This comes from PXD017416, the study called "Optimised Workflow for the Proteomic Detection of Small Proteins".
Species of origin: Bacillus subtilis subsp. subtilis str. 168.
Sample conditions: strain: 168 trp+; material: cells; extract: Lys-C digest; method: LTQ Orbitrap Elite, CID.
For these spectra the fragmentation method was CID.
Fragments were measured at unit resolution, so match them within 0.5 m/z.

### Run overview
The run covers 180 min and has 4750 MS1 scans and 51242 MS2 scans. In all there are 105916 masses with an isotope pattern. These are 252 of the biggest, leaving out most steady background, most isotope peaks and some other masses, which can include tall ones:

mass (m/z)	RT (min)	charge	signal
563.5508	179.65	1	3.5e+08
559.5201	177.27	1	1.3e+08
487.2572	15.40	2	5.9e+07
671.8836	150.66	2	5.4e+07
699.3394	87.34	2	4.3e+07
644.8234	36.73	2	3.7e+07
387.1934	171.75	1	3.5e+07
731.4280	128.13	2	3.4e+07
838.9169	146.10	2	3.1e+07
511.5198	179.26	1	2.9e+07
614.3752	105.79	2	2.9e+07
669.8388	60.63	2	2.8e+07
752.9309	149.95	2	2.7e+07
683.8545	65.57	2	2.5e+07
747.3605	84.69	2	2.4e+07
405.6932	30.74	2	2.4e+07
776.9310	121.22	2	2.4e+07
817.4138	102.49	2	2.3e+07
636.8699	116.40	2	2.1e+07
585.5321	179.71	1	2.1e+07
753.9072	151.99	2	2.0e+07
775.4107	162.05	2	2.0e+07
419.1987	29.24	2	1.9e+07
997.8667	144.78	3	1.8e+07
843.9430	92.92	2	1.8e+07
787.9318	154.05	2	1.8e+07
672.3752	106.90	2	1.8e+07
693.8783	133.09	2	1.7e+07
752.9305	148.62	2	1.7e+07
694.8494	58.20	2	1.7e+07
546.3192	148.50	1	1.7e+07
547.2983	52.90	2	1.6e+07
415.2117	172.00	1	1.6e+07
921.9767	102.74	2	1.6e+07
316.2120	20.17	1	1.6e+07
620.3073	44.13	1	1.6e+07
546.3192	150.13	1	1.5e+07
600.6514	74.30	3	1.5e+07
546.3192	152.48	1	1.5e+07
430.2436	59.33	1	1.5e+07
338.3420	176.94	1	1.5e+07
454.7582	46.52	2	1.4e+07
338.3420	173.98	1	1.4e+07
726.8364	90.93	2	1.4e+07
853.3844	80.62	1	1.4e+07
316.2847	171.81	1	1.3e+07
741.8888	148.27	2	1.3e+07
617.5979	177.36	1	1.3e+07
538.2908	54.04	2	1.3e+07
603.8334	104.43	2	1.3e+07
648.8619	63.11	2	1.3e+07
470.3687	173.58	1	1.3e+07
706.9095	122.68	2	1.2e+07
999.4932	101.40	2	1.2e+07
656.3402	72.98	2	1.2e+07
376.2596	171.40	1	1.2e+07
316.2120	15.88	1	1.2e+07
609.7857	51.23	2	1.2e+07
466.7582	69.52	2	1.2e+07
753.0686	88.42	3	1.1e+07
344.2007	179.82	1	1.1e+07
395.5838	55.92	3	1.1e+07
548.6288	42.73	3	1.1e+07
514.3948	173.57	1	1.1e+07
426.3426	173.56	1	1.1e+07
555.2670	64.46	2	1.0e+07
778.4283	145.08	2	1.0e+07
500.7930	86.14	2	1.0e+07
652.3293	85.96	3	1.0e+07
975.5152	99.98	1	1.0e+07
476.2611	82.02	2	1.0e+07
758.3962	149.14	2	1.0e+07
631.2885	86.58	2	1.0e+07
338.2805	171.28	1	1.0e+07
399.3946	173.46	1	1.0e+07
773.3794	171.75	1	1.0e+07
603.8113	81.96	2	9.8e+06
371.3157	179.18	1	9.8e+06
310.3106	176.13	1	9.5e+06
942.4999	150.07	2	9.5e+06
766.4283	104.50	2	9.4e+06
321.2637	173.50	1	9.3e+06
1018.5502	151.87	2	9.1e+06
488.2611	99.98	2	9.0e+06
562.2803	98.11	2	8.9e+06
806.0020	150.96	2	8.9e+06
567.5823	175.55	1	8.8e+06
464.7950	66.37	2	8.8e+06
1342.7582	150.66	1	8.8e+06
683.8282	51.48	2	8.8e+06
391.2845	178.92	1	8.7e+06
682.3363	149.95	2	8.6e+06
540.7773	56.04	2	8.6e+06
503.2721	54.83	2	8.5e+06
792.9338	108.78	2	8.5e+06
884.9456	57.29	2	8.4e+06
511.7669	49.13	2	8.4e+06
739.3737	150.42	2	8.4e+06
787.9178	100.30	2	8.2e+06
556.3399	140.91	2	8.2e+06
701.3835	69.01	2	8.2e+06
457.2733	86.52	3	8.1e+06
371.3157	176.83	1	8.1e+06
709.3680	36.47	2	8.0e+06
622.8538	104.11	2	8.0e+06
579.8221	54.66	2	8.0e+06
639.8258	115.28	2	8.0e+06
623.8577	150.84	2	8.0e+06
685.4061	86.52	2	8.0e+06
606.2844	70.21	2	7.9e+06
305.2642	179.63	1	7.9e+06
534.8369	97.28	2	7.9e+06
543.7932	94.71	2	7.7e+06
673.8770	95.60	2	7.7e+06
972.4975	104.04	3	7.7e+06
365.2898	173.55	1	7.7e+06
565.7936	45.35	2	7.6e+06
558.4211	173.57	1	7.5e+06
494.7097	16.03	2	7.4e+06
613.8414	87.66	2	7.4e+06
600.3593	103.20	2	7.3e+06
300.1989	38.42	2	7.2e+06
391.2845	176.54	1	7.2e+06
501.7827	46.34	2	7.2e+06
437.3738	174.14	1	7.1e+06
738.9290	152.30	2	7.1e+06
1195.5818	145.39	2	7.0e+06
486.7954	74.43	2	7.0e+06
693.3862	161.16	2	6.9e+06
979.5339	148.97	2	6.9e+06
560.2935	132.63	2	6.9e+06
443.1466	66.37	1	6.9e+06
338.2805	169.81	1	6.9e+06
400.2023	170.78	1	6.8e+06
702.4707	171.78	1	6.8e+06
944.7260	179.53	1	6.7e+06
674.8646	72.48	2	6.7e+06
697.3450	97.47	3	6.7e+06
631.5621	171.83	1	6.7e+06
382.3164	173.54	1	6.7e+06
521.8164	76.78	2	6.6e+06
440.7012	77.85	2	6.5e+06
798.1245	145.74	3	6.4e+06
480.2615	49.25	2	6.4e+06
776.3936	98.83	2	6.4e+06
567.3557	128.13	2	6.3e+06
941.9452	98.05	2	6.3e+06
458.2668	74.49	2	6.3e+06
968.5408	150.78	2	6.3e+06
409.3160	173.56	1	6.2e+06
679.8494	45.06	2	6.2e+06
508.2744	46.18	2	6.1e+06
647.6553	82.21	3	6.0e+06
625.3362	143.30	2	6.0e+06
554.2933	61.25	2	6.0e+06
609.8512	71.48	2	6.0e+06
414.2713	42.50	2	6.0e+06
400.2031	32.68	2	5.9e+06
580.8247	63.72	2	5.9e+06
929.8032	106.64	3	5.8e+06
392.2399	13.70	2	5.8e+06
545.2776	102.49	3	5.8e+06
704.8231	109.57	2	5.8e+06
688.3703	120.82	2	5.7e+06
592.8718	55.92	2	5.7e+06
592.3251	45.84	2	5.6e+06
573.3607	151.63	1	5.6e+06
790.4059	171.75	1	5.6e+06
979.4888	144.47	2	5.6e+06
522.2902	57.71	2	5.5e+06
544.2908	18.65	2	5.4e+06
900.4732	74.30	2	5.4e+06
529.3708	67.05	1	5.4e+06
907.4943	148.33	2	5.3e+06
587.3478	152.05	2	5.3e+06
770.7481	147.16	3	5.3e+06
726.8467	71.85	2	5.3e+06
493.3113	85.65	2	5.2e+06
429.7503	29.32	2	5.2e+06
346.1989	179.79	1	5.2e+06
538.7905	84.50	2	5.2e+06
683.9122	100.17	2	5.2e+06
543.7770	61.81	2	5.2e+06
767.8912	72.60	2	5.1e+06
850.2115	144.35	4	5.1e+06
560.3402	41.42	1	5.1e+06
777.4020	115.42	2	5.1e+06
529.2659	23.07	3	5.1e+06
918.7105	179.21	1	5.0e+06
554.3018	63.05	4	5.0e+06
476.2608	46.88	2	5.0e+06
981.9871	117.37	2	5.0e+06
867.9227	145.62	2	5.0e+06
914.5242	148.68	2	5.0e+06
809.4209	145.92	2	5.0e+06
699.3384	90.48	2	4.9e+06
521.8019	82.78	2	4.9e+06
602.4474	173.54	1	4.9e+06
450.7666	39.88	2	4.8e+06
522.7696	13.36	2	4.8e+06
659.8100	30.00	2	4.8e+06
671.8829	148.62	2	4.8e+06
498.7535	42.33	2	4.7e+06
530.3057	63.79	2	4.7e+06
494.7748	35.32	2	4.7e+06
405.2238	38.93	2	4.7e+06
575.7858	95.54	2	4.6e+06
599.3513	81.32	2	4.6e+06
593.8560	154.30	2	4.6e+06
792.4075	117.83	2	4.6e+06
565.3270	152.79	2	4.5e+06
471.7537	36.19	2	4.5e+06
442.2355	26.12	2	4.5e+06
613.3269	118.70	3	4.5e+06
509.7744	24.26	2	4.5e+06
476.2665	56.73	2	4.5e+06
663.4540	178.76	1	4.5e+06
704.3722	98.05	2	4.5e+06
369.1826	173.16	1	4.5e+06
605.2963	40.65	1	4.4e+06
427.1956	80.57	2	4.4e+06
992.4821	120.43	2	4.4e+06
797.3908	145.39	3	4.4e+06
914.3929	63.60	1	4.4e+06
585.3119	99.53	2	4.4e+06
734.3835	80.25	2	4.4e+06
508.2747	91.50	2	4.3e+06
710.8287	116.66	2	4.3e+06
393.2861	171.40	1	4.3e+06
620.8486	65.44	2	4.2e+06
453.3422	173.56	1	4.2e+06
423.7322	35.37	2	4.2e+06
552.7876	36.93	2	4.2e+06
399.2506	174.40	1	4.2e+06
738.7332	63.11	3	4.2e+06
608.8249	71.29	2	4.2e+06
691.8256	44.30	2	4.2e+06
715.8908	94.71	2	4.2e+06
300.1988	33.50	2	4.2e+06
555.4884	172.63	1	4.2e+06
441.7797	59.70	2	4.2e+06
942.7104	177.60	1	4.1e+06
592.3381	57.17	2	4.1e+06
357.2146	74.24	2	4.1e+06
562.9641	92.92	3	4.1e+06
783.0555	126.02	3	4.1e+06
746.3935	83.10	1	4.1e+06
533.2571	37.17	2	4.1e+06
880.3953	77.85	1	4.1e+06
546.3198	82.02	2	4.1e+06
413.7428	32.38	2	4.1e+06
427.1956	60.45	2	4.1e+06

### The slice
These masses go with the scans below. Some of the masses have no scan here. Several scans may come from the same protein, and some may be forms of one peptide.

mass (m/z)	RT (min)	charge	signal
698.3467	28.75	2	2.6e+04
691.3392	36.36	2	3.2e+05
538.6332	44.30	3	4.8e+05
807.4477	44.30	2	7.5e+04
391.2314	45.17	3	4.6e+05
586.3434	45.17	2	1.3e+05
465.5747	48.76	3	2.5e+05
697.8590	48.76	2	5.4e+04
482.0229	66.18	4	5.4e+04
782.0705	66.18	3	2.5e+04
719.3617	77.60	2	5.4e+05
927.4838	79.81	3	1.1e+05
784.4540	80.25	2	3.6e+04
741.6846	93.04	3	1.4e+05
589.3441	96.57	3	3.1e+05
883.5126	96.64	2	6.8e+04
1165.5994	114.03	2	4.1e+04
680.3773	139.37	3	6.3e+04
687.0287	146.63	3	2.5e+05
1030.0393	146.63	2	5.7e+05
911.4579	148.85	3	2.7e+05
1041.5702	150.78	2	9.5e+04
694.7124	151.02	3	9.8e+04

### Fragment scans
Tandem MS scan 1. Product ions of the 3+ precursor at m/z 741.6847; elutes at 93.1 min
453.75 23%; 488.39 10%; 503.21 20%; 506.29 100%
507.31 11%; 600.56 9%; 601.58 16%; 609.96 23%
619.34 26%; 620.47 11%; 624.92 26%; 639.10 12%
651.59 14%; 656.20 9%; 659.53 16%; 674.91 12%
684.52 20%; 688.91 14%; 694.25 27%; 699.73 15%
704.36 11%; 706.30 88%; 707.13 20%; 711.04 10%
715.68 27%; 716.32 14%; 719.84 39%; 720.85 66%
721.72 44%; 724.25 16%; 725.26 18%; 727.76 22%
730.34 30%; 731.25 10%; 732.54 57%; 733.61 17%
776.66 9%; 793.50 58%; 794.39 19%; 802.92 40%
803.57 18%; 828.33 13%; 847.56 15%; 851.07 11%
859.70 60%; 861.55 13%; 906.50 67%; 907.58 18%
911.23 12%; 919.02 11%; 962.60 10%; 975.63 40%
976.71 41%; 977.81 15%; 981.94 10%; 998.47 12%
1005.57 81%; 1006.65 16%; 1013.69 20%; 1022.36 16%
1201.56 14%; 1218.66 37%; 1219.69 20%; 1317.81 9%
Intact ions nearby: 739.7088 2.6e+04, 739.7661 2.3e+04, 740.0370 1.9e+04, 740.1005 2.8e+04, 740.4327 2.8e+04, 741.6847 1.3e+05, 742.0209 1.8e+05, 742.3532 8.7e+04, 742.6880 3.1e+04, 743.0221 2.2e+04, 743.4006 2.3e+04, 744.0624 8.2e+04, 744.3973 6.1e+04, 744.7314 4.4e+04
Fragment assignments:
453.75 b8++
506.29 y4
507.31 y4 M+1
609.96 y10++
619.34 y5
620.47 y5 M+1
624.92 b11++
659.53 y11++
694.25 b6
732.54 y6
733.61 y6 M+1
793.50 b7
794.39 b7 M+1
802.92 b14++
859.70 b15++
861.55 y7
906.50 b8
907.58 b8 M+1
975.63 y8
1005.57 b9
1006.65 b9 M+1
1022.36 y18++
1201.56 y10-NH3
1218.66 y10
1219.69 y10 M+1
1317.81 y11
Candidate: (carb)-HPETGEVLVNENELIDEDK - 65%
Protein: DNA-directed RNA polymerase subunit beta' (rpoC, P37871), if the peptide is right

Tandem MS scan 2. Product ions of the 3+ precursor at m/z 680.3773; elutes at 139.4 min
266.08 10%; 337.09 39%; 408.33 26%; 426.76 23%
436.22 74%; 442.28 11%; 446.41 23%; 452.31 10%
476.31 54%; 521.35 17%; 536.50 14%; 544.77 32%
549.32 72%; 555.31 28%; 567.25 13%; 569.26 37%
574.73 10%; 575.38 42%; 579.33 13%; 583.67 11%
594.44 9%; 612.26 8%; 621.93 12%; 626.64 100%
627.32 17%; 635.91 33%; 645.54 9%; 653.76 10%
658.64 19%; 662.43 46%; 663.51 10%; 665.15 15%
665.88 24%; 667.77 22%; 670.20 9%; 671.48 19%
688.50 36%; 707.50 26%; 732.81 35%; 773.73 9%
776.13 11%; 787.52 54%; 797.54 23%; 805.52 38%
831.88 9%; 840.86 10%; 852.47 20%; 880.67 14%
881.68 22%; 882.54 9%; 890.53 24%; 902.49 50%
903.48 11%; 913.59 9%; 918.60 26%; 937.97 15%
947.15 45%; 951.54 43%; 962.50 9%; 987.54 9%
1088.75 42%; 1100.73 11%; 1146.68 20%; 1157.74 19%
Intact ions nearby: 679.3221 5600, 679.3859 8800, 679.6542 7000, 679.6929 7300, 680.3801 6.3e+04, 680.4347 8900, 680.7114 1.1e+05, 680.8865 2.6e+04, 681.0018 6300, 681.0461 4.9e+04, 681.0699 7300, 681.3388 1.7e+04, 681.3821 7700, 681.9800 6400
Fragment assignments:
426.76 b7++
446.41 y4
476.31 b8++
544.77 y9++
569.26 b9++
575.38 y5
594.44 y10++
627.32 b10++
671.48 y6-NH3
688.50 y6
707.50 y12++
732.81 b12++
787.52 y7
797.54 b13++
840.86 b14++
852.47 b7
881.68 b15-H2O++
902.49 y8
903.48 y8 M+1
947.15 b16++
951.54 b8
1088.75 y9
Candidate: IERVQPEVWDVLESVIK - 99%
Protein: DNA-directed RNA polymerase subunit beta' (rpoC, P37871)

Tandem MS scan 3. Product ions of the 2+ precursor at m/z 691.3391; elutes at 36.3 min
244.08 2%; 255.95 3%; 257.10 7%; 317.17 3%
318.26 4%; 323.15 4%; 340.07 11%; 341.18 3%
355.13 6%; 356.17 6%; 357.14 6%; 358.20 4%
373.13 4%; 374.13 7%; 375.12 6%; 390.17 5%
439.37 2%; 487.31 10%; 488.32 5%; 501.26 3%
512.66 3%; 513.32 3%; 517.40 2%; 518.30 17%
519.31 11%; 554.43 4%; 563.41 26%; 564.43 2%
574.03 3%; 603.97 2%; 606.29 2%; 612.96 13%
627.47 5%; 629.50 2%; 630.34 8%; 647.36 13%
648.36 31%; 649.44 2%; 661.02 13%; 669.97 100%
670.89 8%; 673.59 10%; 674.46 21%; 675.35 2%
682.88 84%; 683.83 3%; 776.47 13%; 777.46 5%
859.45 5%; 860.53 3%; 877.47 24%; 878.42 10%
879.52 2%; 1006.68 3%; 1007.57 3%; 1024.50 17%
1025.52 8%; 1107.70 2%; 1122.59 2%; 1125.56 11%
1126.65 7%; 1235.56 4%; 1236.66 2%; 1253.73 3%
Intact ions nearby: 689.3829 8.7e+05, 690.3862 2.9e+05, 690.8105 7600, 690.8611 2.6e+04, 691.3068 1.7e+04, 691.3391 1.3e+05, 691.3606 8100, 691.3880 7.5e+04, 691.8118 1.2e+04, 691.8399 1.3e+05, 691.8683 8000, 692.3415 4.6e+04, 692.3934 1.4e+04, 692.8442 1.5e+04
Fragment assignments:
257.10 b2
340.07 b3-H2O
358.20 b3
373.13 y3-NH3
390.17 y3
487.31 b4-H2O
501.26 y4-NH3
518.30 y4
563.41 y9++
606.29 b5
612.96 y10++
630.34 y5-NH3
647.36 y5
776.47 y6
777.46 y6 M+1
859.45 y7-H2O
860.53 y7-H2O M+1
877.47 y7
878.42 y7 M+1
1024.50 y8
1025.52 y8 M+1
1125.56 y9
1126.65 y9 M+1
1235.56 b10
1236.66 b10 M+1
Candidate: (carb)-NVTFTEEQRSK - 90%
Protein: DNA-directed RNA polymerase subunit beta' (rpoC, P37871)

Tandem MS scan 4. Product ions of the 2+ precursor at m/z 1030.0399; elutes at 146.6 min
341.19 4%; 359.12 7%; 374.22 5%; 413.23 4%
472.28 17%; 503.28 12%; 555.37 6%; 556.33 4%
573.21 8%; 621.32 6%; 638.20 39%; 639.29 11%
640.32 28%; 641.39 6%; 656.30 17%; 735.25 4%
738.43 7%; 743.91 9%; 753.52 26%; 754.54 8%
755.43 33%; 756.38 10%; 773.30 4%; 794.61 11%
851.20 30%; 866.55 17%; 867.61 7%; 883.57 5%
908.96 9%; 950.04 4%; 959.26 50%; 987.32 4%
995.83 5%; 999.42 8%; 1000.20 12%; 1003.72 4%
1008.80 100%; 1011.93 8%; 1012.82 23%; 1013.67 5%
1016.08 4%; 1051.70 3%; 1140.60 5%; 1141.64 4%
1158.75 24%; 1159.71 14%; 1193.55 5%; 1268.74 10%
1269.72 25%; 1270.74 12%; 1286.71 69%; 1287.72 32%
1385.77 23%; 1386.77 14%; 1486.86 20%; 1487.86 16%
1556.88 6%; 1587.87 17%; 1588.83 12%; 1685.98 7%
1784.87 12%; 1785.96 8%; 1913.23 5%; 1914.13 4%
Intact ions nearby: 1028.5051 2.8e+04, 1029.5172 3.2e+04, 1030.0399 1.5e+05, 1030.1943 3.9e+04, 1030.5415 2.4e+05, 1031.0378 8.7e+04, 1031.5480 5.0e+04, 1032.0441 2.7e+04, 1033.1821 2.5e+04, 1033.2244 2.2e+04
Fragment assignments:
341.19 b3-H2O
359.12 b3
374.22 y3
472.28 b4
503.28 y4
555.37 b5-H2O
573.21 b5
640.32 y5
641.39 y5 M+1
656.30 b6-H2O
743.91 y12++
753.52 y6
754.54 y6 M+1
755.43 b7-H2O
756.38 b7-H2O M+1
773.30 b7
794.61 y13++
851.20 y14++
866.55 y7
867.61 y7 M+1
883.57 b8-H2O
908.96 y15++
950.04 y16-H2O++
959.26 y16++
1140.60 y9-H2O
1158.75 y9
1159.71 y9 M+1
1193.55 b10
1268.74 y10-H2O
1269.72 y10-NH3
1270.74 y10-NH3 M+1
1286.71 y10
1287.72 y10 M+1
1385.77 y11
1386.77 y11 M+1
1486.86 y12
1487.86 y12 M+1
1556.88 b13
1587.87 y13
1588.83 y13 M+1
1685.98 b14
1784.87 b15
1785.96 b15 M+1
Candidate: (carb)-VTDLTTVQEYLLHEVQK - 85%
Protein: DNA-directed RNA polymerase subunit beta' (rpoC, P37871)

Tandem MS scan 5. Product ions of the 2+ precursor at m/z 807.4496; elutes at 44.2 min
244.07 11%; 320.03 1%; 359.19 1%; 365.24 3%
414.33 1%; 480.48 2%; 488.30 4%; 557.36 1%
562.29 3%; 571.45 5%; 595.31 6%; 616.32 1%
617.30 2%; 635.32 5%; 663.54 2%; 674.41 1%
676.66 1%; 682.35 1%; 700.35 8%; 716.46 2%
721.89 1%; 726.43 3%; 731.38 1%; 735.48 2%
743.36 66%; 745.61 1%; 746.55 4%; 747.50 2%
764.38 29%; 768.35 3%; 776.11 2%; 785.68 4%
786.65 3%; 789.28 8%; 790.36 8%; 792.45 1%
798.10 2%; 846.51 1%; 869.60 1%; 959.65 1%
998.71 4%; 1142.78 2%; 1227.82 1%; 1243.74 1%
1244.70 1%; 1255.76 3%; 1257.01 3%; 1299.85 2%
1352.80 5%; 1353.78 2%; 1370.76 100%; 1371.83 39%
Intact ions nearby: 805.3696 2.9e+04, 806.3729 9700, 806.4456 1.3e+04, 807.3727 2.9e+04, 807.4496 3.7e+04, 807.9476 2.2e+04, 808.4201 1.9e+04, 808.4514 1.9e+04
Fragment assignments:
244.07 y2
480.48 y9++
700.35 y13++
768.35 b7
998.71 b9
1255.76 b12
1352.80 b13-H2O
1370.76 b13
1371.83 b13 M+1
Candidate: ITRGQVLTEGSIDPK - 99%
Protein: DNA-directed RNA polymerase subunit beta' (rpoC, P37871)

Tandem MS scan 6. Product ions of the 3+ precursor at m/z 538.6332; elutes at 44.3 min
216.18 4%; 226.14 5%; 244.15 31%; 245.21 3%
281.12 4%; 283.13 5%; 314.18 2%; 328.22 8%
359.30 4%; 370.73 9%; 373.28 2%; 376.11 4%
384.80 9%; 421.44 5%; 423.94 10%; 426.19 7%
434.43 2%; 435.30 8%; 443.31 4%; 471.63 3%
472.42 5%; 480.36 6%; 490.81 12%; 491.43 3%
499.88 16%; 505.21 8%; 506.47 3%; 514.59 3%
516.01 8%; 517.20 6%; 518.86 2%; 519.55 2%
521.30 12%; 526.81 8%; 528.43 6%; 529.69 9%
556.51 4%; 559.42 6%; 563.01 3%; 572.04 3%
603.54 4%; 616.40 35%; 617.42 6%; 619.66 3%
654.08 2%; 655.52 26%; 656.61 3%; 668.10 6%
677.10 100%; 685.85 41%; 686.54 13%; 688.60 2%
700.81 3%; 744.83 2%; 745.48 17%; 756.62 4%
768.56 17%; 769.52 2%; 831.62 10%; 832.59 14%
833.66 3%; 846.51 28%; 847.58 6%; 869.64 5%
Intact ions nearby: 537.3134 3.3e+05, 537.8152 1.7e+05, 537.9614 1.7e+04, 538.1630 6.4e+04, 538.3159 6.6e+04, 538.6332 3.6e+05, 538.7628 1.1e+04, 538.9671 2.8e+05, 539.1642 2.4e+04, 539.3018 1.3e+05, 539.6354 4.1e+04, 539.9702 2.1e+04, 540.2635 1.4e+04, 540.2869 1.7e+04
Same neutral mass as scan 5, in a different charge state and at about the same time. The peaks in common include scan 5's b7, y2 and y9++.
Fragment assignments:
244.15 y2
328.22 b6++
359.30 y3
373.28 y7++
384.80 b7++
423.94 y8++
435.30 b8++
472.42 y4
480.36 y9++
490.81 b9-H2O++
499.88 b9++
529.69 y10++
556.51 b5
559.42 y5
616.40 y6
617.42 y6 M+1
655.52 b6
656.61 b6 M+1
677.10 b13-H2O++
685.85 b13++
745.48 y7
768.56 b7
769.52 b7 M+1
846.51 y8
847.58 y8 M+1
869.64 b8
Candidate: ITRGQVLTEGSIDPK - 99%
Protein: DNA-directed RNA polymerase subunit beta' (rpoC, P37871)

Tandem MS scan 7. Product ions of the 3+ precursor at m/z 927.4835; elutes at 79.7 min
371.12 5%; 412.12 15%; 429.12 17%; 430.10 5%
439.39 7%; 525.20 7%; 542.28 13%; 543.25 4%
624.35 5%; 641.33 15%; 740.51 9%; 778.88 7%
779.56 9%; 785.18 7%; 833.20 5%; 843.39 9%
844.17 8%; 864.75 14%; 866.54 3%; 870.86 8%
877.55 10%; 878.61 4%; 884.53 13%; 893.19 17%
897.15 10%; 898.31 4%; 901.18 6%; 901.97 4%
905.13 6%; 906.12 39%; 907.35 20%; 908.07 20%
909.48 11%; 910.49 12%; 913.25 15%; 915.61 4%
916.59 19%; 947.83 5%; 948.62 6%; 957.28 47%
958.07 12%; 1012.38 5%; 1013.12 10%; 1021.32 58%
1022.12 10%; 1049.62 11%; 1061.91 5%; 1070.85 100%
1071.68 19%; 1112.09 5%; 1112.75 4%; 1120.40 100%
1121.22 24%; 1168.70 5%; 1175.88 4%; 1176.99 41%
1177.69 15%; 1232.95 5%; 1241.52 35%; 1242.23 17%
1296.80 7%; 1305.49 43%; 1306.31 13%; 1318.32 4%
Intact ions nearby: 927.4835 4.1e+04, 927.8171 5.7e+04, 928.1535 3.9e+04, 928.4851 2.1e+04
Fragment assignments:
412.12 b3-NH3
429.12 b3
430.10 b3 M+1
439.39 y7++
542.28 b4
543.25 b4 M+1
624.35 b5-NH3
641.33 b5
740.51 b6
843.39 y14++
866.54 b15++
870.86 y23+++
877.55 y7
878.61 y7 M+1
893.19 y15++
908.07 b16-H2O++
948.62 y8
957.28 y17++
1021.32 y18++
1049.62 y9
1070.85 y19++
1120.40 y20++
1176.99 y21++
1241.52 y22++
1305.49 y23++
Candidate: (carb)-QQEIVVQGAVETRSYTAPYNSRLK - 90%
Protein: DNA-directed RNA polymerase subunit beta' (rpoC, P37871)

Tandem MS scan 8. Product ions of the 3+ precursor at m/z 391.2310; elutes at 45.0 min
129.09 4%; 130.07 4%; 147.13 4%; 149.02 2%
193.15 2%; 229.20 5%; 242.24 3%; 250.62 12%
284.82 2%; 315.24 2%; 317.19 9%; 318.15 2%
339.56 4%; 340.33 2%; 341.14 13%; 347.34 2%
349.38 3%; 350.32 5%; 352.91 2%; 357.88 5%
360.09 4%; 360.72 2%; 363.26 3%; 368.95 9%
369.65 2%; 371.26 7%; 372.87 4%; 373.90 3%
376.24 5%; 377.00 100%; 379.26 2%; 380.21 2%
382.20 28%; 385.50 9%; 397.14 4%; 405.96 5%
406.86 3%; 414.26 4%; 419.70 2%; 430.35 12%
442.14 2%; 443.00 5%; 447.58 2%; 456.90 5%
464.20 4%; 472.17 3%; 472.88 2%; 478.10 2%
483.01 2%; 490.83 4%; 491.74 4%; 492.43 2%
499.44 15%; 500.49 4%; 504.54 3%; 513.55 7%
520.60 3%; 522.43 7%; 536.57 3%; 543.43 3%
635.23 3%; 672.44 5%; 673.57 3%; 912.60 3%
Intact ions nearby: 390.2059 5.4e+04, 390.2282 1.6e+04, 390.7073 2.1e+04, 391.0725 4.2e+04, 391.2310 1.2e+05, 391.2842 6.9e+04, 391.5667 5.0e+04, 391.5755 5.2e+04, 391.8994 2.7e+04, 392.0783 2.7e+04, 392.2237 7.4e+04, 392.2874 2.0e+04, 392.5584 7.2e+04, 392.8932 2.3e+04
Fragment assignments:
147.13 y1
229.20 b2
250.62 b4++
317.19 y3
430.35 y4
456.90 b8++
513.55 b9++
536.57 y9++
543.43 y5
672.44 y6
912.60 b8
Candidate: (carb)-GKRDELLGLK - 85%
Protein: DNA-directed RNA polymerase subunit beta' (rpoC, P37871)

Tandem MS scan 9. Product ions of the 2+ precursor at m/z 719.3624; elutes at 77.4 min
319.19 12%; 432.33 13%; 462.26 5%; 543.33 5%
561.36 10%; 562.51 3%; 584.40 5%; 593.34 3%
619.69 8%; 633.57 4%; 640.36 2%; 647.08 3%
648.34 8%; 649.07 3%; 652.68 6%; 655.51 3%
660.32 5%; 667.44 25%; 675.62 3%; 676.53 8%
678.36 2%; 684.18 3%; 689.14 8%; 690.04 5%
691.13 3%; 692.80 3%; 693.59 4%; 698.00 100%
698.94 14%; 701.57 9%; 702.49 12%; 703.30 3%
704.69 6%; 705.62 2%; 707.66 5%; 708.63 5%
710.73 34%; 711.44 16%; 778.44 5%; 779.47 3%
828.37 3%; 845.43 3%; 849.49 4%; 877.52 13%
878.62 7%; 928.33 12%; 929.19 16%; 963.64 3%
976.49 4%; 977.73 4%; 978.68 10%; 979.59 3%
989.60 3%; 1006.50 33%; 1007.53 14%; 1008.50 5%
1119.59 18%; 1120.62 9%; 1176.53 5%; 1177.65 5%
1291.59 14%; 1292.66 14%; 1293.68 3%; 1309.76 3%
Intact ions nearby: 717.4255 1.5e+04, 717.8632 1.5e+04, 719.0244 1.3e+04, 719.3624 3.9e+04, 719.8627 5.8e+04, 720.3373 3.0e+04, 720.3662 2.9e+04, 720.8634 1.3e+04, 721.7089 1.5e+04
Fragment assignments:
319.19 y3
432.33 y4
462.26 b3
543.33 y5-H2O
561.36 y5
562.51 y5 M+1
593.34 b4
648.34 y11++
660.32 y6
710.73 precursor-H2O++
778.44 b6
779.47 b6 M+1
828.37 y8-NH3
845.43 y8
849.49 a7
877.52 b7
878.62 b7 M+1
976.49 y9
989.60 b8-NH3
1006.50 b8
1007.53 b8 M+1
1119.59 b9
1120.62 b9 M+1
1176.53 b10
1291.59 b11
1292.66 b11 M+1
Candidate: (carb)-VYRMQGVEIGDK - 85%
Protein: DNA-directed RNA polymerase subunit beta' (rpoC, P37871)

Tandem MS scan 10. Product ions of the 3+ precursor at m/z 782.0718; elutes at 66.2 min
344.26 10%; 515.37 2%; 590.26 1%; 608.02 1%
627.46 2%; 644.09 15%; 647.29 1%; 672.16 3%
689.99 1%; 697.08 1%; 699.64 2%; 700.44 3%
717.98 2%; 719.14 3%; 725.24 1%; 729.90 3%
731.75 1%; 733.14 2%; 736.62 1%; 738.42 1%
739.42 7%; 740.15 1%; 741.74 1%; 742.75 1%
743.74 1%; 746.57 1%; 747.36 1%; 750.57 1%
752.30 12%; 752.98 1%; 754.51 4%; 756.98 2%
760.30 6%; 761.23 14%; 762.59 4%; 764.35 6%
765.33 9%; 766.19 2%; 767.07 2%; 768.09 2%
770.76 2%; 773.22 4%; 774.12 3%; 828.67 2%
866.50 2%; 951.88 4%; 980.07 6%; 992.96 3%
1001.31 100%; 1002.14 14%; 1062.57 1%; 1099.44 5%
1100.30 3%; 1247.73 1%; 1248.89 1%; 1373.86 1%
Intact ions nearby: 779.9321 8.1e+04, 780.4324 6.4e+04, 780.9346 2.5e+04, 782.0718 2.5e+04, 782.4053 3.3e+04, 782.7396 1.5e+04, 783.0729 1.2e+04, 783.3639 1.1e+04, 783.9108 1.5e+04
Fragment assignments:
344.26 y3
765.33 y14++
770.76 b13++
1001.31 b8 or b17++
Candidate: (carb)-YRKVKPVSNVQPTDDMVPVE - 75% / YRK(carb)VKPVSNVQPTDDMVPVE - 5%
Protein: DNA-directed RNA polymerase subunit beta' (rpoC, P37871), if the peptide is right

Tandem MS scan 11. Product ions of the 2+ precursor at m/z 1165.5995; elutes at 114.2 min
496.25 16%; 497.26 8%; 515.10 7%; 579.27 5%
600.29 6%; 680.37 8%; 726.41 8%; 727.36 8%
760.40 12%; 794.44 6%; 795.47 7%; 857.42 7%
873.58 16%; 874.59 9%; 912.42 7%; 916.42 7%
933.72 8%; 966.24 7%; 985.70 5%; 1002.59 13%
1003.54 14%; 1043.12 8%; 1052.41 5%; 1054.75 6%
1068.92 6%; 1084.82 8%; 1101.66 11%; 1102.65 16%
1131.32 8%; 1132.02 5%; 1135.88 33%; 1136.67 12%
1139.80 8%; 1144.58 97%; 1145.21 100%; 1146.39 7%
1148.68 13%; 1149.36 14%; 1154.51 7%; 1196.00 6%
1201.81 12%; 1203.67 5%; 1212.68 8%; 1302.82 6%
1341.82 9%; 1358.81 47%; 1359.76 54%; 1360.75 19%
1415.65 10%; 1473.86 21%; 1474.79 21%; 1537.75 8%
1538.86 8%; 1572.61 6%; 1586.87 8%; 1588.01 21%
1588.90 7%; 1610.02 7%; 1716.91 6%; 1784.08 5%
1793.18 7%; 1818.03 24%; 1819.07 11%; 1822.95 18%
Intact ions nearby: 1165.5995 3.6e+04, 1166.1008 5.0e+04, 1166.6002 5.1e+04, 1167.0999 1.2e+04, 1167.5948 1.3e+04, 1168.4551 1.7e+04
Fragment assignments:
496.25 b5-H2O
726.41 b7-H2O
760.40 y6
857.42 b8
873.58 y7
874.59 y7 M+1
985.70 y8-NH3
1002.59 y8
1101.66 y9
1102.65 a11
1212.68 b12-NH3
1341.82 y12-NH3
1358.81 y12
1473.86 y13
1474.79 y13 M+1
1586.87 y14
Candidate: (carb)-GQATITEIDGTVVEINEVRDK - 30%
Protein: DNA-directed RNA polymerase subunit beta' (rpoC, P37871), if the peptide is right

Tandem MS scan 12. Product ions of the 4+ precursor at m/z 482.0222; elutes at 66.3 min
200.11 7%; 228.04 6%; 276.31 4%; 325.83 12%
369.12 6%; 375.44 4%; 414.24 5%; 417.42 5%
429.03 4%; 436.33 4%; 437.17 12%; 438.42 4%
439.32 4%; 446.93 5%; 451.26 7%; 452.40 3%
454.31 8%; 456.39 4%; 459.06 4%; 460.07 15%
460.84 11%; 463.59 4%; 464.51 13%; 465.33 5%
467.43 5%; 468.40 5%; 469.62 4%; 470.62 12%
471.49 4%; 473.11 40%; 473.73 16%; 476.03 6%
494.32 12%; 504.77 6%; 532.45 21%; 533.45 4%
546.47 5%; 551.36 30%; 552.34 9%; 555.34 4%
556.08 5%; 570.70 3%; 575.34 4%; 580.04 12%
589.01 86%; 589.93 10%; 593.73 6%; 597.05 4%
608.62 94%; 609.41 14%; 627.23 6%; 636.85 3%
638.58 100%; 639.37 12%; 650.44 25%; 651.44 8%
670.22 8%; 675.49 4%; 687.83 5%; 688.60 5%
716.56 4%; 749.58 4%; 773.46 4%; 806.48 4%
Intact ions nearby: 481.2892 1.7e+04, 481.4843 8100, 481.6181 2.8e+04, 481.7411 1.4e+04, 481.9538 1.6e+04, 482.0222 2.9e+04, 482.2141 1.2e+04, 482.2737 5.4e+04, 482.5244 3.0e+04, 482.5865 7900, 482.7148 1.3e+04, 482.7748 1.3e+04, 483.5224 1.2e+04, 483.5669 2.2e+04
Fragment assignments:
200.11 b1
325.83 y6++
414.24 b3
473.73 b8-H2O++
494.32 y4
532.45 b9++
551.36 y5
552.34 y5 M+1
580.04 b10-H2O++
589.01 b10++
638.58 b11++
650.44 y6
651.44 y6 M+1
749.58 y7
Candidate: (carb)-RVDYSGRSVIVVGPHLK - 80%
Protein: DNA-directed RNA polymerase subunit beta' (rpoC, P37871), if the peptide is right

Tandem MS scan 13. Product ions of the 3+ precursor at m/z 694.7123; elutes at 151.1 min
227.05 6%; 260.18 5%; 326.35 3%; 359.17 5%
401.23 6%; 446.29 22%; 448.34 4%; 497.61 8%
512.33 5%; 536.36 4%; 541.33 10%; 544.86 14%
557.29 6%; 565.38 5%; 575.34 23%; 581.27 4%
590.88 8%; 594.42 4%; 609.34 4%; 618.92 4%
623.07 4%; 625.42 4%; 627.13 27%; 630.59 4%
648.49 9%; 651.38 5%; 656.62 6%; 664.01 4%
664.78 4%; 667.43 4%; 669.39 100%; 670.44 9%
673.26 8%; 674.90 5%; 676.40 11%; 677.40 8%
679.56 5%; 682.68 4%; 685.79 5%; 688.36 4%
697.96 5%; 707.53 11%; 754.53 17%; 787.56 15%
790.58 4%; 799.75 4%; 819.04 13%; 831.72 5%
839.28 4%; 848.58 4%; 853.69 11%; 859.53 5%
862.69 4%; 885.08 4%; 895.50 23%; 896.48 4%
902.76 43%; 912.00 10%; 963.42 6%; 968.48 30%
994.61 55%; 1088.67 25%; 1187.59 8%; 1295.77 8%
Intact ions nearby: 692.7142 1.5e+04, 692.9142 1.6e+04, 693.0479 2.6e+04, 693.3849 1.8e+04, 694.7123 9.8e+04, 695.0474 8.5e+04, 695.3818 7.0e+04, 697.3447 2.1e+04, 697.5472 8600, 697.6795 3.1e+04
Relative to scan 2, this peptide measures about 43.01 Da heavier. Shared peaks include scan 2's y4, y5, y6, y7, y9, y9++, y10++ and y12++. Moved by the same mass, divided by the ion's charge: scan 2's b7 to 895.50, b7++ to 448.34, b8 to 994.61, b8++ to 497.61, b9++ to 590.88.
Fragment assignments:
260.18 y2
359.17 y3
446.29 y4
448.34 b7++
497.61 b8++
541.33 b4
544.86 y9++
557.29 y5-H2O
575.34 y5
590.88 b9++
594.42 y10++
648.49 b10++
651.38 b5-H2O
669.39 b5
688.36 y6
697.96 b11++
707.53 y12++
754.53 b12++
787.56 y7
819.04 b13++
853.69 b14-H2O++
862.69 b14++
895.50 b7
896.48 b7 M+1
902.76 y8 or b15-H2O++
912.00 b15++
968.48 b16++
994.61 b8
1088.67 y9
1187.59 y10
1295.77 b10
Candidate: (carb)-IERVQPEVWDVLESVIK - 85%
Protein: DNA-directed RNA polymerase subunit beta' (rpoC, P37871)

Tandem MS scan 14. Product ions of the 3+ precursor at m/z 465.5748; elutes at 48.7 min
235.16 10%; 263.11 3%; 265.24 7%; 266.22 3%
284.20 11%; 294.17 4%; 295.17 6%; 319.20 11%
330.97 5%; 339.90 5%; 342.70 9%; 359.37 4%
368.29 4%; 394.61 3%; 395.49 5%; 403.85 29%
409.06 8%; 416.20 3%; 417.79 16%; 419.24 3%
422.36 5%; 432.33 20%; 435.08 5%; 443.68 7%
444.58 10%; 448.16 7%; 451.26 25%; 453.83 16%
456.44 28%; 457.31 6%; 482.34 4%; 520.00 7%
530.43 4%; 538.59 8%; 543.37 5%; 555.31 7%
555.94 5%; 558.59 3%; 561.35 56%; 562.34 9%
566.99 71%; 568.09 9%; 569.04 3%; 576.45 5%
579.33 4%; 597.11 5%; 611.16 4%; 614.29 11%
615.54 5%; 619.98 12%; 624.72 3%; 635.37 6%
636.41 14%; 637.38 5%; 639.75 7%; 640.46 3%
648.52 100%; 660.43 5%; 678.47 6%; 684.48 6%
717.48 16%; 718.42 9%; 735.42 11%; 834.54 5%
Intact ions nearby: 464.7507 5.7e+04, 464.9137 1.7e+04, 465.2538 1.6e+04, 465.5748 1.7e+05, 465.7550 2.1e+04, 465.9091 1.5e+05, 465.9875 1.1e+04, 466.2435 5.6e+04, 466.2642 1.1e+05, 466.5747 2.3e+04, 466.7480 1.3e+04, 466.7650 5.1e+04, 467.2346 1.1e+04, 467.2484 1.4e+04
Against scan 9, the neutral mass is about 43.01 Da lighter. Recurring here: scan 9's y3, y4, y5 and y11++. Shifted by that mass: that scan's b3 to 419.24, b6 to 735.42, b7 to 834.54.
Fragment assignments:
235.16 a2
263.11 b2
319.20 y3
368.29 b6++
417.79 b7++
419.24 b3
432.33 y4
482.34 b8++
543.37 y5-H2O
561.35 y5
562.34 y5 M+1
566.99 y10++
648.52 y11++
678.47 b5
717.48 y7
718.42 y7 M+1
735.42 b6
834.54 b7
Candidate: VYRMQGVEIGDK - 99%
Protein: DNA-directed RNA polymerase subunit beta' (rpoC, P37871)

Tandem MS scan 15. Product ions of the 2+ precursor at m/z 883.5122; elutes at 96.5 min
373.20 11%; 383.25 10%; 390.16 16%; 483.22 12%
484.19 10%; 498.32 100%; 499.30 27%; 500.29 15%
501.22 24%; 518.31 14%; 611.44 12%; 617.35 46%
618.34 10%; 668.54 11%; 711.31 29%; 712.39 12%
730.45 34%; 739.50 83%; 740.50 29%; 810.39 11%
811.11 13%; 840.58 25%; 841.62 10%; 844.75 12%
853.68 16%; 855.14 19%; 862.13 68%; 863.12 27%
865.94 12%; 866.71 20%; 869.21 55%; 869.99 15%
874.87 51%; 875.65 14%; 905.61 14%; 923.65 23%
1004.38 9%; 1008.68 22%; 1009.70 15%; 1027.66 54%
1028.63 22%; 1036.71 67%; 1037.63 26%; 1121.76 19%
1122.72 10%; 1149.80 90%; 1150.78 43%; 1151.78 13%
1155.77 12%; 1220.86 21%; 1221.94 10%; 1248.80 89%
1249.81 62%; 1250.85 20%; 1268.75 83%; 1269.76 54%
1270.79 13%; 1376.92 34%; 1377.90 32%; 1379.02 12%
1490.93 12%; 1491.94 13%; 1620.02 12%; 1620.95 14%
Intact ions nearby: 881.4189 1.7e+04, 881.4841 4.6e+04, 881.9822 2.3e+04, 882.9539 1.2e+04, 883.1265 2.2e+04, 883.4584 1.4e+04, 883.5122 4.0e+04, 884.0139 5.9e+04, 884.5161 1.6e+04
Fragment assignments:
373.20 y3-NH3
383.25 b3
390.16 y3
498.32 b4
499.30 b4 M+1
501.22 y4-NH3
518.31 y4
611.44 b5
617.35 y5
618.34 y5 M+1
668.54 b6
730.45 y6
739.50 b7
740.50 b7 M+1
874.87 precursor-H2O++
905.61 b9-H2O
923.65 b9
1008.68 a10
1027.66 y9
1028.63 y9 M+1
1036.71 b10
1037.63 b10 M+1
1121.76 a11
1149.80 b11
1150.78 b11 M+1
1155.77 y11
1220.86 a12
1248.80 b12
1249.81 b12 M+1
1268.75 y12
1269.76 y12 M+1
1376.92 b13
1377.90 b13 M+1
1490.93 b14
1491.94 b14 M+1
1620.02 b15
1620.95 b15 M+1
Candidate: RLLDLGAPSIIVQNEK - 99%
Protein: DNA-directed RNA polymerase subunit beta' (rpoC, P37871)

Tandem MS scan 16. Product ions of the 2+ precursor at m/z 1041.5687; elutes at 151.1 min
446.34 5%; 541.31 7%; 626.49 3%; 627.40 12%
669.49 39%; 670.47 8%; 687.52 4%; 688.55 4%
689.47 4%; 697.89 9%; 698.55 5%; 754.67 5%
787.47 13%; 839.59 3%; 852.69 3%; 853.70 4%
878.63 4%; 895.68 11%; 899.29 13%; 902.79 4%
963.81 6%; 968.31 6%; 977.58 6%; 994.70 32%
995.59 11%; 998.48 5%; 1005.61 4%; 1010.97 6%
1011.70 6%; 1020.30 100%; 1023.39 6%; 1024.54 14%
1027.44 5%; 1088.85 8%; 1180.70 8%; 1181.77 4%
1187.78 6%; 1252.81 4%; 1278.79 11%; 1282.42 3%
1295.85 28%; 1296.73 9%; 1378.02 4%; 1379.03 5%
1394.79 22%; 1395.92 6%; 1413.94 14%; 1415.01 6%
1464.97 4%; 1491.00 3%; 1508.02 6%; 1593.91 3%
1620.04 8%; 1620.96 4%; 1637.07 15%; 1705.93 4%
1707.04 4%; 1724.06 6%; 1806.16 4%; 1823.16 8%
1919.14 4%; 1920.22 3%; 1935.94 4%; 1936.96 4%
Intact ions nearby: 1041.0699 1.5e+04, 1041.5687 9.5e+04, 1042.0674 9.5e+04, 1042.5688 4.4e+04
Same neutral mass as scan 13, at another charge and at about the same time. Recurring here: that scan's b7, b8, b10, y4, y6, y7, y9 and y10.
Fragment assignments:
446.34 y4
541.31 b4
669.49 b5
670.47 b5 M+1
688.55 y6
787.47 y7
878.63 b7-NH3
895.68 b7
899.29 y15++
902.79 y8
963.81 y16++
977.58 b8-NH3
994.70 b8
995.59 b8 M+1
1088.85 y9
1180.70 b9
1181.77 b9 M+1
1187.78 y10
1278.79 b10-NH3
1295.85 b10
1296.73 b10 M+1
1378.02 b11-NH3
1394.79 b11
1413.94 y12
1415.01 y12 M+1
1491.00 b12-NH3
1508.02 b12
1620.04 b13-NH3
1620.96 b13-NH3 M+1
1637.07 b13
1705.93 b14-H2O
1707.04 b14-NH3
1724.06 b14
1806.16 b15-NH3
1823.16 b15
1919.14 b16-NH3
1920.22 b16-NH3 M+1
Candidate: (carb)-IERVQPEVWDVLESVIK - 85%
Protein: DNA-directed RNA polymerase subunit beta' (rpoC, P37871)

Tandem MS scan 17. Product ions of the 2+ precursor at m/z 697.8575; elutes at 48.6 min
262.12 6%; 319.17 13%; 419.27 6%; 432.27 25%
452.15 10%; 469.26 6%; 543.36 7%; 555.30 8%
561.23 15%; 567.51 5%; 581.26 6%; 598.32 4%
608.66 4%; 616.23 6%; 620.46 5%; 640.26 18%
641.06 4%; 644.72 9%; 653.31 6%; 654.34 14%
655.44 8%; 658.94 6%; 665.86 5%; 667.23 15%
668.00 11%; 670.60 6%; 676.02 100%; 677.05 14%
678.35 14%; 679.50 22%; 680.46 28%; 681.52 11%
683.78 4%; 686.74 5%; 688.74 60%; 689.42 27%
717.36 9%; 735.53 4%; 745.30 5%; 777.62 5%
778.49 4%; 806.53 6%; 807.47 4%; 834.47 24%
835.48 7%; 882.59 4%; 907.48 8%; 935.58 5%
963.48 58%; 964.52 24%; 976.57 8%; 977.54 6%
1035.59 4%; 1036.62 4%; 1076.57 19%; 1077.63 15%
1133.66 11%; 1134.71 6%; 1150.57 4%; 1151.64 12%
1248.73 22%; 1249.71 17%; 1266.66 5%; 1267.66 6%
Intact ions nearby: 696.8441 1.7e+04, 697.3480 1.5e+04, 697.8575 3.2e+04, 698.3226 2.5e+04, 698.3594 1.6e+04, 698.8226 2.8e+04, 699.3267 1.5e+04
Same neutral mass as scan 14, at another charge and at about the same time. Recurring here: that scan's b3, b5, b7, y3, y4, y5 and y7.
Fragment assignments:
262.12 y2
319.17 y3
419.27 b3
432.27 y4
543.36 y5-H2O
561.23 y5
678.35 b5
688.74 precursor-H2O++
717.36 y7
806.53 a7
834.47 b7
835.48 b7 M+1
935.58 a8
963.48 b8
964.52 b8 M+1
976.57 y9
977.54 y9 M+1
1076.57 b9
1077.63 b9 M+1
1133.66 b10
1134.71 b10 M+1
1248.73 b11
1249.71 b11 M+1
Candidate: VYRMQGVEIGDK - 99%
Protein: DNA-directed RNA polymerase subunit beta' (rpoC, P37871)

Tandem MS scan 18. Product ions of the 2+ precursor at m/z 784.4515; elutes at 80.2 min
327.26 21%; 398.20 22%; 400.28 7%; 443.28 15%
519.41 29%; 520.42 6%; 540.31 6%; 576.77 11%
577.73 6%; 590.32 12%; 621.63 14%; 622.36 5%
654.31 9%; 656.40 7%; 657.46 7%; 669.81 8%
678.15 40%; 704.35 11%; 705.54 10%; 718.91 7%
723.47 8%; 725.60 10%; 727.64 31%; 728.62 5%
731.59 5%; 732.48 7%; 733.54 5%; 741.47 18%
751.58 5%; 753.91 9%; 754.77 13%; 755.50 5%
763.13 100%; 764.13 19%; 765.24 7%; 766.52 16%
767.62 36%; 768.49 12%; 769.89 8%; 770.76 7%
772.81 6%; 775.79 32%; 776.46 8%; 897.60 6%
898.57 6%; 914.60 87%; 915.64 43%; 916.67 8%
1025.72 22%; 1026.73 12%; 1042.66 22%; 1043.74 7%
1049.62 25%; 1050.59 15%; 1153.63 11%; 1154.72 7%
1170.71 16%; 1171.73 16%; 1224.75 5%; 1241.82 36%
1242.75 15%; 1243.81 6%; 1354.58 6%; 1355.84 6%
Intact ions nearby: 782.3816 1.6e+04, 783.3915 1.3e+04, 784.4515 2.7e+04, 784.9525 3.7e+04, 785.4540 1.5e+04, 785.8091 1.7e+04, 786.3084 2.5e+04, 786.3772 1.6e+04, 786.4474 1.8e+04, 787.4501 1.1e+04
Fragment assignments:
327.26 b3
398.20 b4
519.41 y4
520.42 y4 M+1
590.32 y5
621.63 y11++
654.31 b6
678.15 y12++
704.35 y6
723.47 a7
727.64 y13++
751.58 b7
775.79 precursor-H2O++
897.60 y8-NH3
914.60 y8
915.64 y8 M+1
1025.72 y9-NH3
1026.73 y9-NH3 M+1
1042.66 y9
1043.74 y9 M+1
1049.62 b10
1050.59 b10 M+1
1153.63 y10-NH3
1154.72 y10-NH3 M+1
1170.71 y10
1224.75 y11-NH3
1241.82 y11
1242.75 y11 M+1
Candidate: (carb)-AVIAQQPINAPFKK - 90%
Protein: DNA-directed RNA polymerase subunit beta' (rpoC, P37871)

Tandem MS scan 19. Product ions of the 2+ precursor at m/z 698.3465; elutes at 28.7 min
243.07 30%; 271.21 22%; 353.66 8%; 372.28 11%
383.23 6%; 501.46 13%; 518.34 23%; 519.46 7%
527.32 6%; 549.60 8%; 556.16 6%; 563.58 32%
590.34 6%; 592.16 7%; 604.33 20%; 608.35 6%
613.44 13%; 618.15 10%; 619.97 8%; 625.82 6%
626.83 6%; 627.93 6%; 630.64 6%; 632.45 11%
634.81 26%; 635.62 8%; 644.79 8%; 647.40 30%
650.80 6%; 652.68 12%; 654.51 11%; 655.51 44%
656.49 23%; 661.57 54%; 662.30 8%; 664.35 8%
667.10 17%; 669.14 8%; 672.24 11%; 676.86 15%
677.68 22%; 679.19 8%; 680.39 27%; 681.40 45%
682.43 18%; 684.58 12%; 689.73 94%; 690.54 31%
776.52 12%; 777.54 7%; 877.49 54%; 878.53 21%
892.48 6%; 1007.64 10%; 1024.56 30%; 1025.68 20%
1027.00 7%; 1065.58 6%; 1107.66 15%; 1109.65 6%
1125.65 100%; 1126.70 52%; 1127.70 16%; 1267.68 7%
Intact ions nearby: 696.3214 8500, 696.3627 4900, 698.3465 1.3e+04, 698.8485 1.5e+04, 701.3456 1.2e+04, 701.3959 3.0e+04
Relative to scan 3, the neutral mass is about 14.01 Da heavier. Recurring here: that scan's y4, y5, y6, y7, y8, y9 and y9++. Moved by the same mass: that scan's b2 to 271.21, b3 to 372.28.
Fragment assignments:
243.07 a2
271.21 b2
372.28 b3
518.34 y4
519.46 y4 M+1
563.58 y9++
647.40 y5
689.73 precursor-H2O++
776.52 y6
777.54 y6 M+1
877.49 y7
1024.56 y8
1025.68 y8 M+1
1107.66 y9-H2O
1125.65 y9
1126.70 y9 M+1
Candidate: (cam)-NVTFTEEQRSK - 70%
Protein: DNA-directed RNA polymerase subunit beta' (rpoC, P37871), if the peptide is right

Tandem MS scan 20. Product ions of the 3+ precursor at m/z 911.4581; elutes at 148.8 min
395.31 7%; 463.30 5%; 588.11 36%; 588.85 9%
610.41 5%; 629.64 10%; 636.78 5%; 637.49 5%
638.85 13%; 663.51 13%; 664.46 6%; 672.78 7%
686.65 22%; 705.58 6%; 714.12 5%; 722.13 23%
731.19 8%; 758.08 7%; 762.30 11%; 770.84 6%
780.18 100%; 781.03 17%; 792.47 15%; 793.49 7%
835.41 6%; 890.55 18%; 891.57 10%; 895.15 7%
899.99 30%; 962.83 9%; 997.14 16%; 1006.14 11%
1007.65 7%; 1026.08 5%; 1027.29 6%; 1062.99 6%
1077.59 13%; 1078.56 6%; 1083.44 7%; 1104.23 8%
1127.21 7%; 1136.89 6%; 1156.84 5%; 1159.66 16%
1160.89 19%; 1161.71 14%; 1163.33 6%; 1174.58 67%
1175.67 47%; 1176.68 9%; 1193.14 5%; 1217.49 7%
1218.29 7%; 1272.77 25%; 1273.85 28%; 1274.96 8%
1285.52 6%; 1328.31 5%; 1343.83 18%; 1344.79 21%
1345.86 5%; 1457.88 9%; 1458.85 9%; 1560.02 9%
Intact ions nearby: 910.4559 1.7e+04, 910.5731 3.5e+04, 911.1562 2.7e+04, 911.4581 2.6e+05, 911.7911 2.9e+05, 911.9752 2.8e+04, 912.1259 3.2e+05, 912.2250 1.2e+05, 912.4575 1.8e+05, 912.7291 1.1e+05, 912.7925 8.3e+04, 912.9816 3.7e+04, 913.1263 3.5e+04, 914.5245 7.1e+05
Fragment assignments: no assignments
Candidate: none found

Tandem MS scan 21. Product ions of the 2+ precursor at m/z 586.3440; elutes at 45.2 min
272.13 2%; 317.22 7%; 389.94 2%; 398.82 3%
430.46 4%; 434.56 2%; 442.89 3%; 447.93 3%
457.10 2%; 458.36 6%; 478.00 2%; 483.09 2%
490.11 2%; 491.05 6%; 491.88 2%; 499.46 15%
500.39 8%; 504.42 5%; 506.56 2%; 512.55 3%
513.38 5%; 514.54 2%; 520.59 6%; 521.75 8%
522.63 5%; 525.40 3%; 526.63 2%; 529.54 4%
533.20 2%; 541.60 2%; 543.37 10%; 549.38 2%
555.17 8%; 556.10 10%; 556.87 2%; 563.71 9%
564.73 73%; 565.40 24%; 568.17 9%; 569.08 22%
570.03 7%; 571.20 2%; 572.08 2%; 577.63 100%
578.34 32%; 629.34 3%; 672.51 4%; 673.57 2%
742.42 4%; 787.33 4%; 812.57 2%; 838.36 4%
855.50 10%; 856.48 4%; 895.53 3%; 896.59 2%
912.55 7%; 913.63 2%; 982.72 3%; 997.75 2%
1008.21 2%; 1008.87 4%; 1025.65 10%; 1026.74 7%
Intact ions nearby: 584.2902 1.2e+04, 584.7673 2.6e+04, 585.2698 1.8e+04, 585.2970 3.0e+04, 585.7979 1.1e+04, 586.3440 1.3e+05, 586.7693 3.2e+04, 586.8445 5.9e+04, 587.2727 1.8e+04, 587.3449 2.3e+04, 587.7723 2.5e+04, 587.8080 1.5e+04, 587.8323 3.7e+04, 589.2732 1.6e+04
The same neutral mass as scan 8, at another charge and at about the same time. Shared peaks include scan 8's b8, y3, y4, y5 and y6.
Fragment assignments:
317.22 y3
430.46 y4
525.40 y5-H2O
543.37 y5
577.63 precursor-H2O++
629.34 b5
672.51 y6
673.57 y6 M+1
742.42 b6
855.50 b7
856.48 b7 M+1
895.53 b8-NH3
896.59 b8-NH3 M+1
912.55 b8
913.63 b8 M+1
1025.65 b9
1026.74 b9 M+1
Candidate: (carb)-GKRDELLGLK - 65% / GK(carb)RDELLGLK - 20%
Protein: DNA-directed RNA polymerase subunit beta' (rpoC, P37871)

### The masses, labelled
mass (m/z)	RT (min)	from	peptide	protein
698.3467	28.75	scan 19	(cam)-NVTFTEEQRSK (uncertain)	rpoC, if the peptide is right
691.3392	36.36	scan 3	(carb)-NVTFTEEQRSK	rpoC
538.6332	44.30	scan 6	ITRGQVLTEGSIDPK	rpoC
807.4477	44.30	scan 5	ITRGQVLTEGSIDPK	rpoC
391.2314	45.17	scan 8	(carb)-GKRDELLGLK	rpoC
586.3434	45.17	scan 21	(carb)-GKRDELLGLK (site uncertain)	rpoC
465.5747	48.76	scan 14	VYRMQGVEIGDK	rpoC
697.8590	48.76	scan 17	VYRMQGVEIGDK	rpoC
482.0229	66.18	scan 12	(carb)-RVDYSGRSVIVVGPHLK (uncertain)	rpoC, if the peptide is right
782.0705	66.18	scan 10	(carb)-YRKVKPVSNVQPTDDMVPVE (uncertain)	rpoC, if the peptide is right
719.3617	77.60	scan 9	(carb)-VYRMQGVEIGDK	rpoC
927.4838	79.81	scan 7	(carb)-QQEIVVQGAVETRSYTAPYNSRLK	rpoC
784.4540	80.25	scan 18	(carb)-AVIAQQPINAPFKK	rpoC
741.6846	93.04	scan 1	(carb)-HPETGEVLVNENELIDEDK (uncertain)	rpoC, if the peptide is right
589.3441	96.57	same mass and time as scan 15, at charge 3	RLLDLGAPSIIVQNEK	rpoC
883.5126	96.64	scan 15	RLLDLGAPSIIVQNEK	rpoC
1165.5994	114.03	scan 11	(carb)-GQATITEIDGTVVEINEVRDK (only a guess)	rpoC, if the peptide is right
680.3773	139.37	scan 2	IERVQPEVWDVLESVIK	rpoC
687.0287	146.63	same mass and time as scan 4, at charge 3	(carb)-VTDLTTVQEYLLHEVQK	rpoC
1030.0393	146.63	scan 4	(carb)-VTDLTTVQEYLLHEVQK	rpoC
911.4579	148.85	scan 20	unknown	-
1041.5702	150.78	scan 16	(carb)-IERVQPEVWDVLESVIK	rpoC
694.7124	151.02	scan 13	(carb)-IERVQPEVWDVLESVIK	rpoC

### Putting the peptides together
- Scans 2, 3, 4, 5, 6, 7, 8, 9, 13, 14, 15, 16, 17, 18 and 21: 9 peptides of DNA-directed RNA polymerase subunit beta' (rpoC, P37871). These scans cover residues 270-285, 390-406, 546-556, 604-617, 988-1011, 1018-1032, 1037-1065 and 1153-1162 of its 1199 residues. Scans 1, 10, 11, 12 and 19 may belong here too.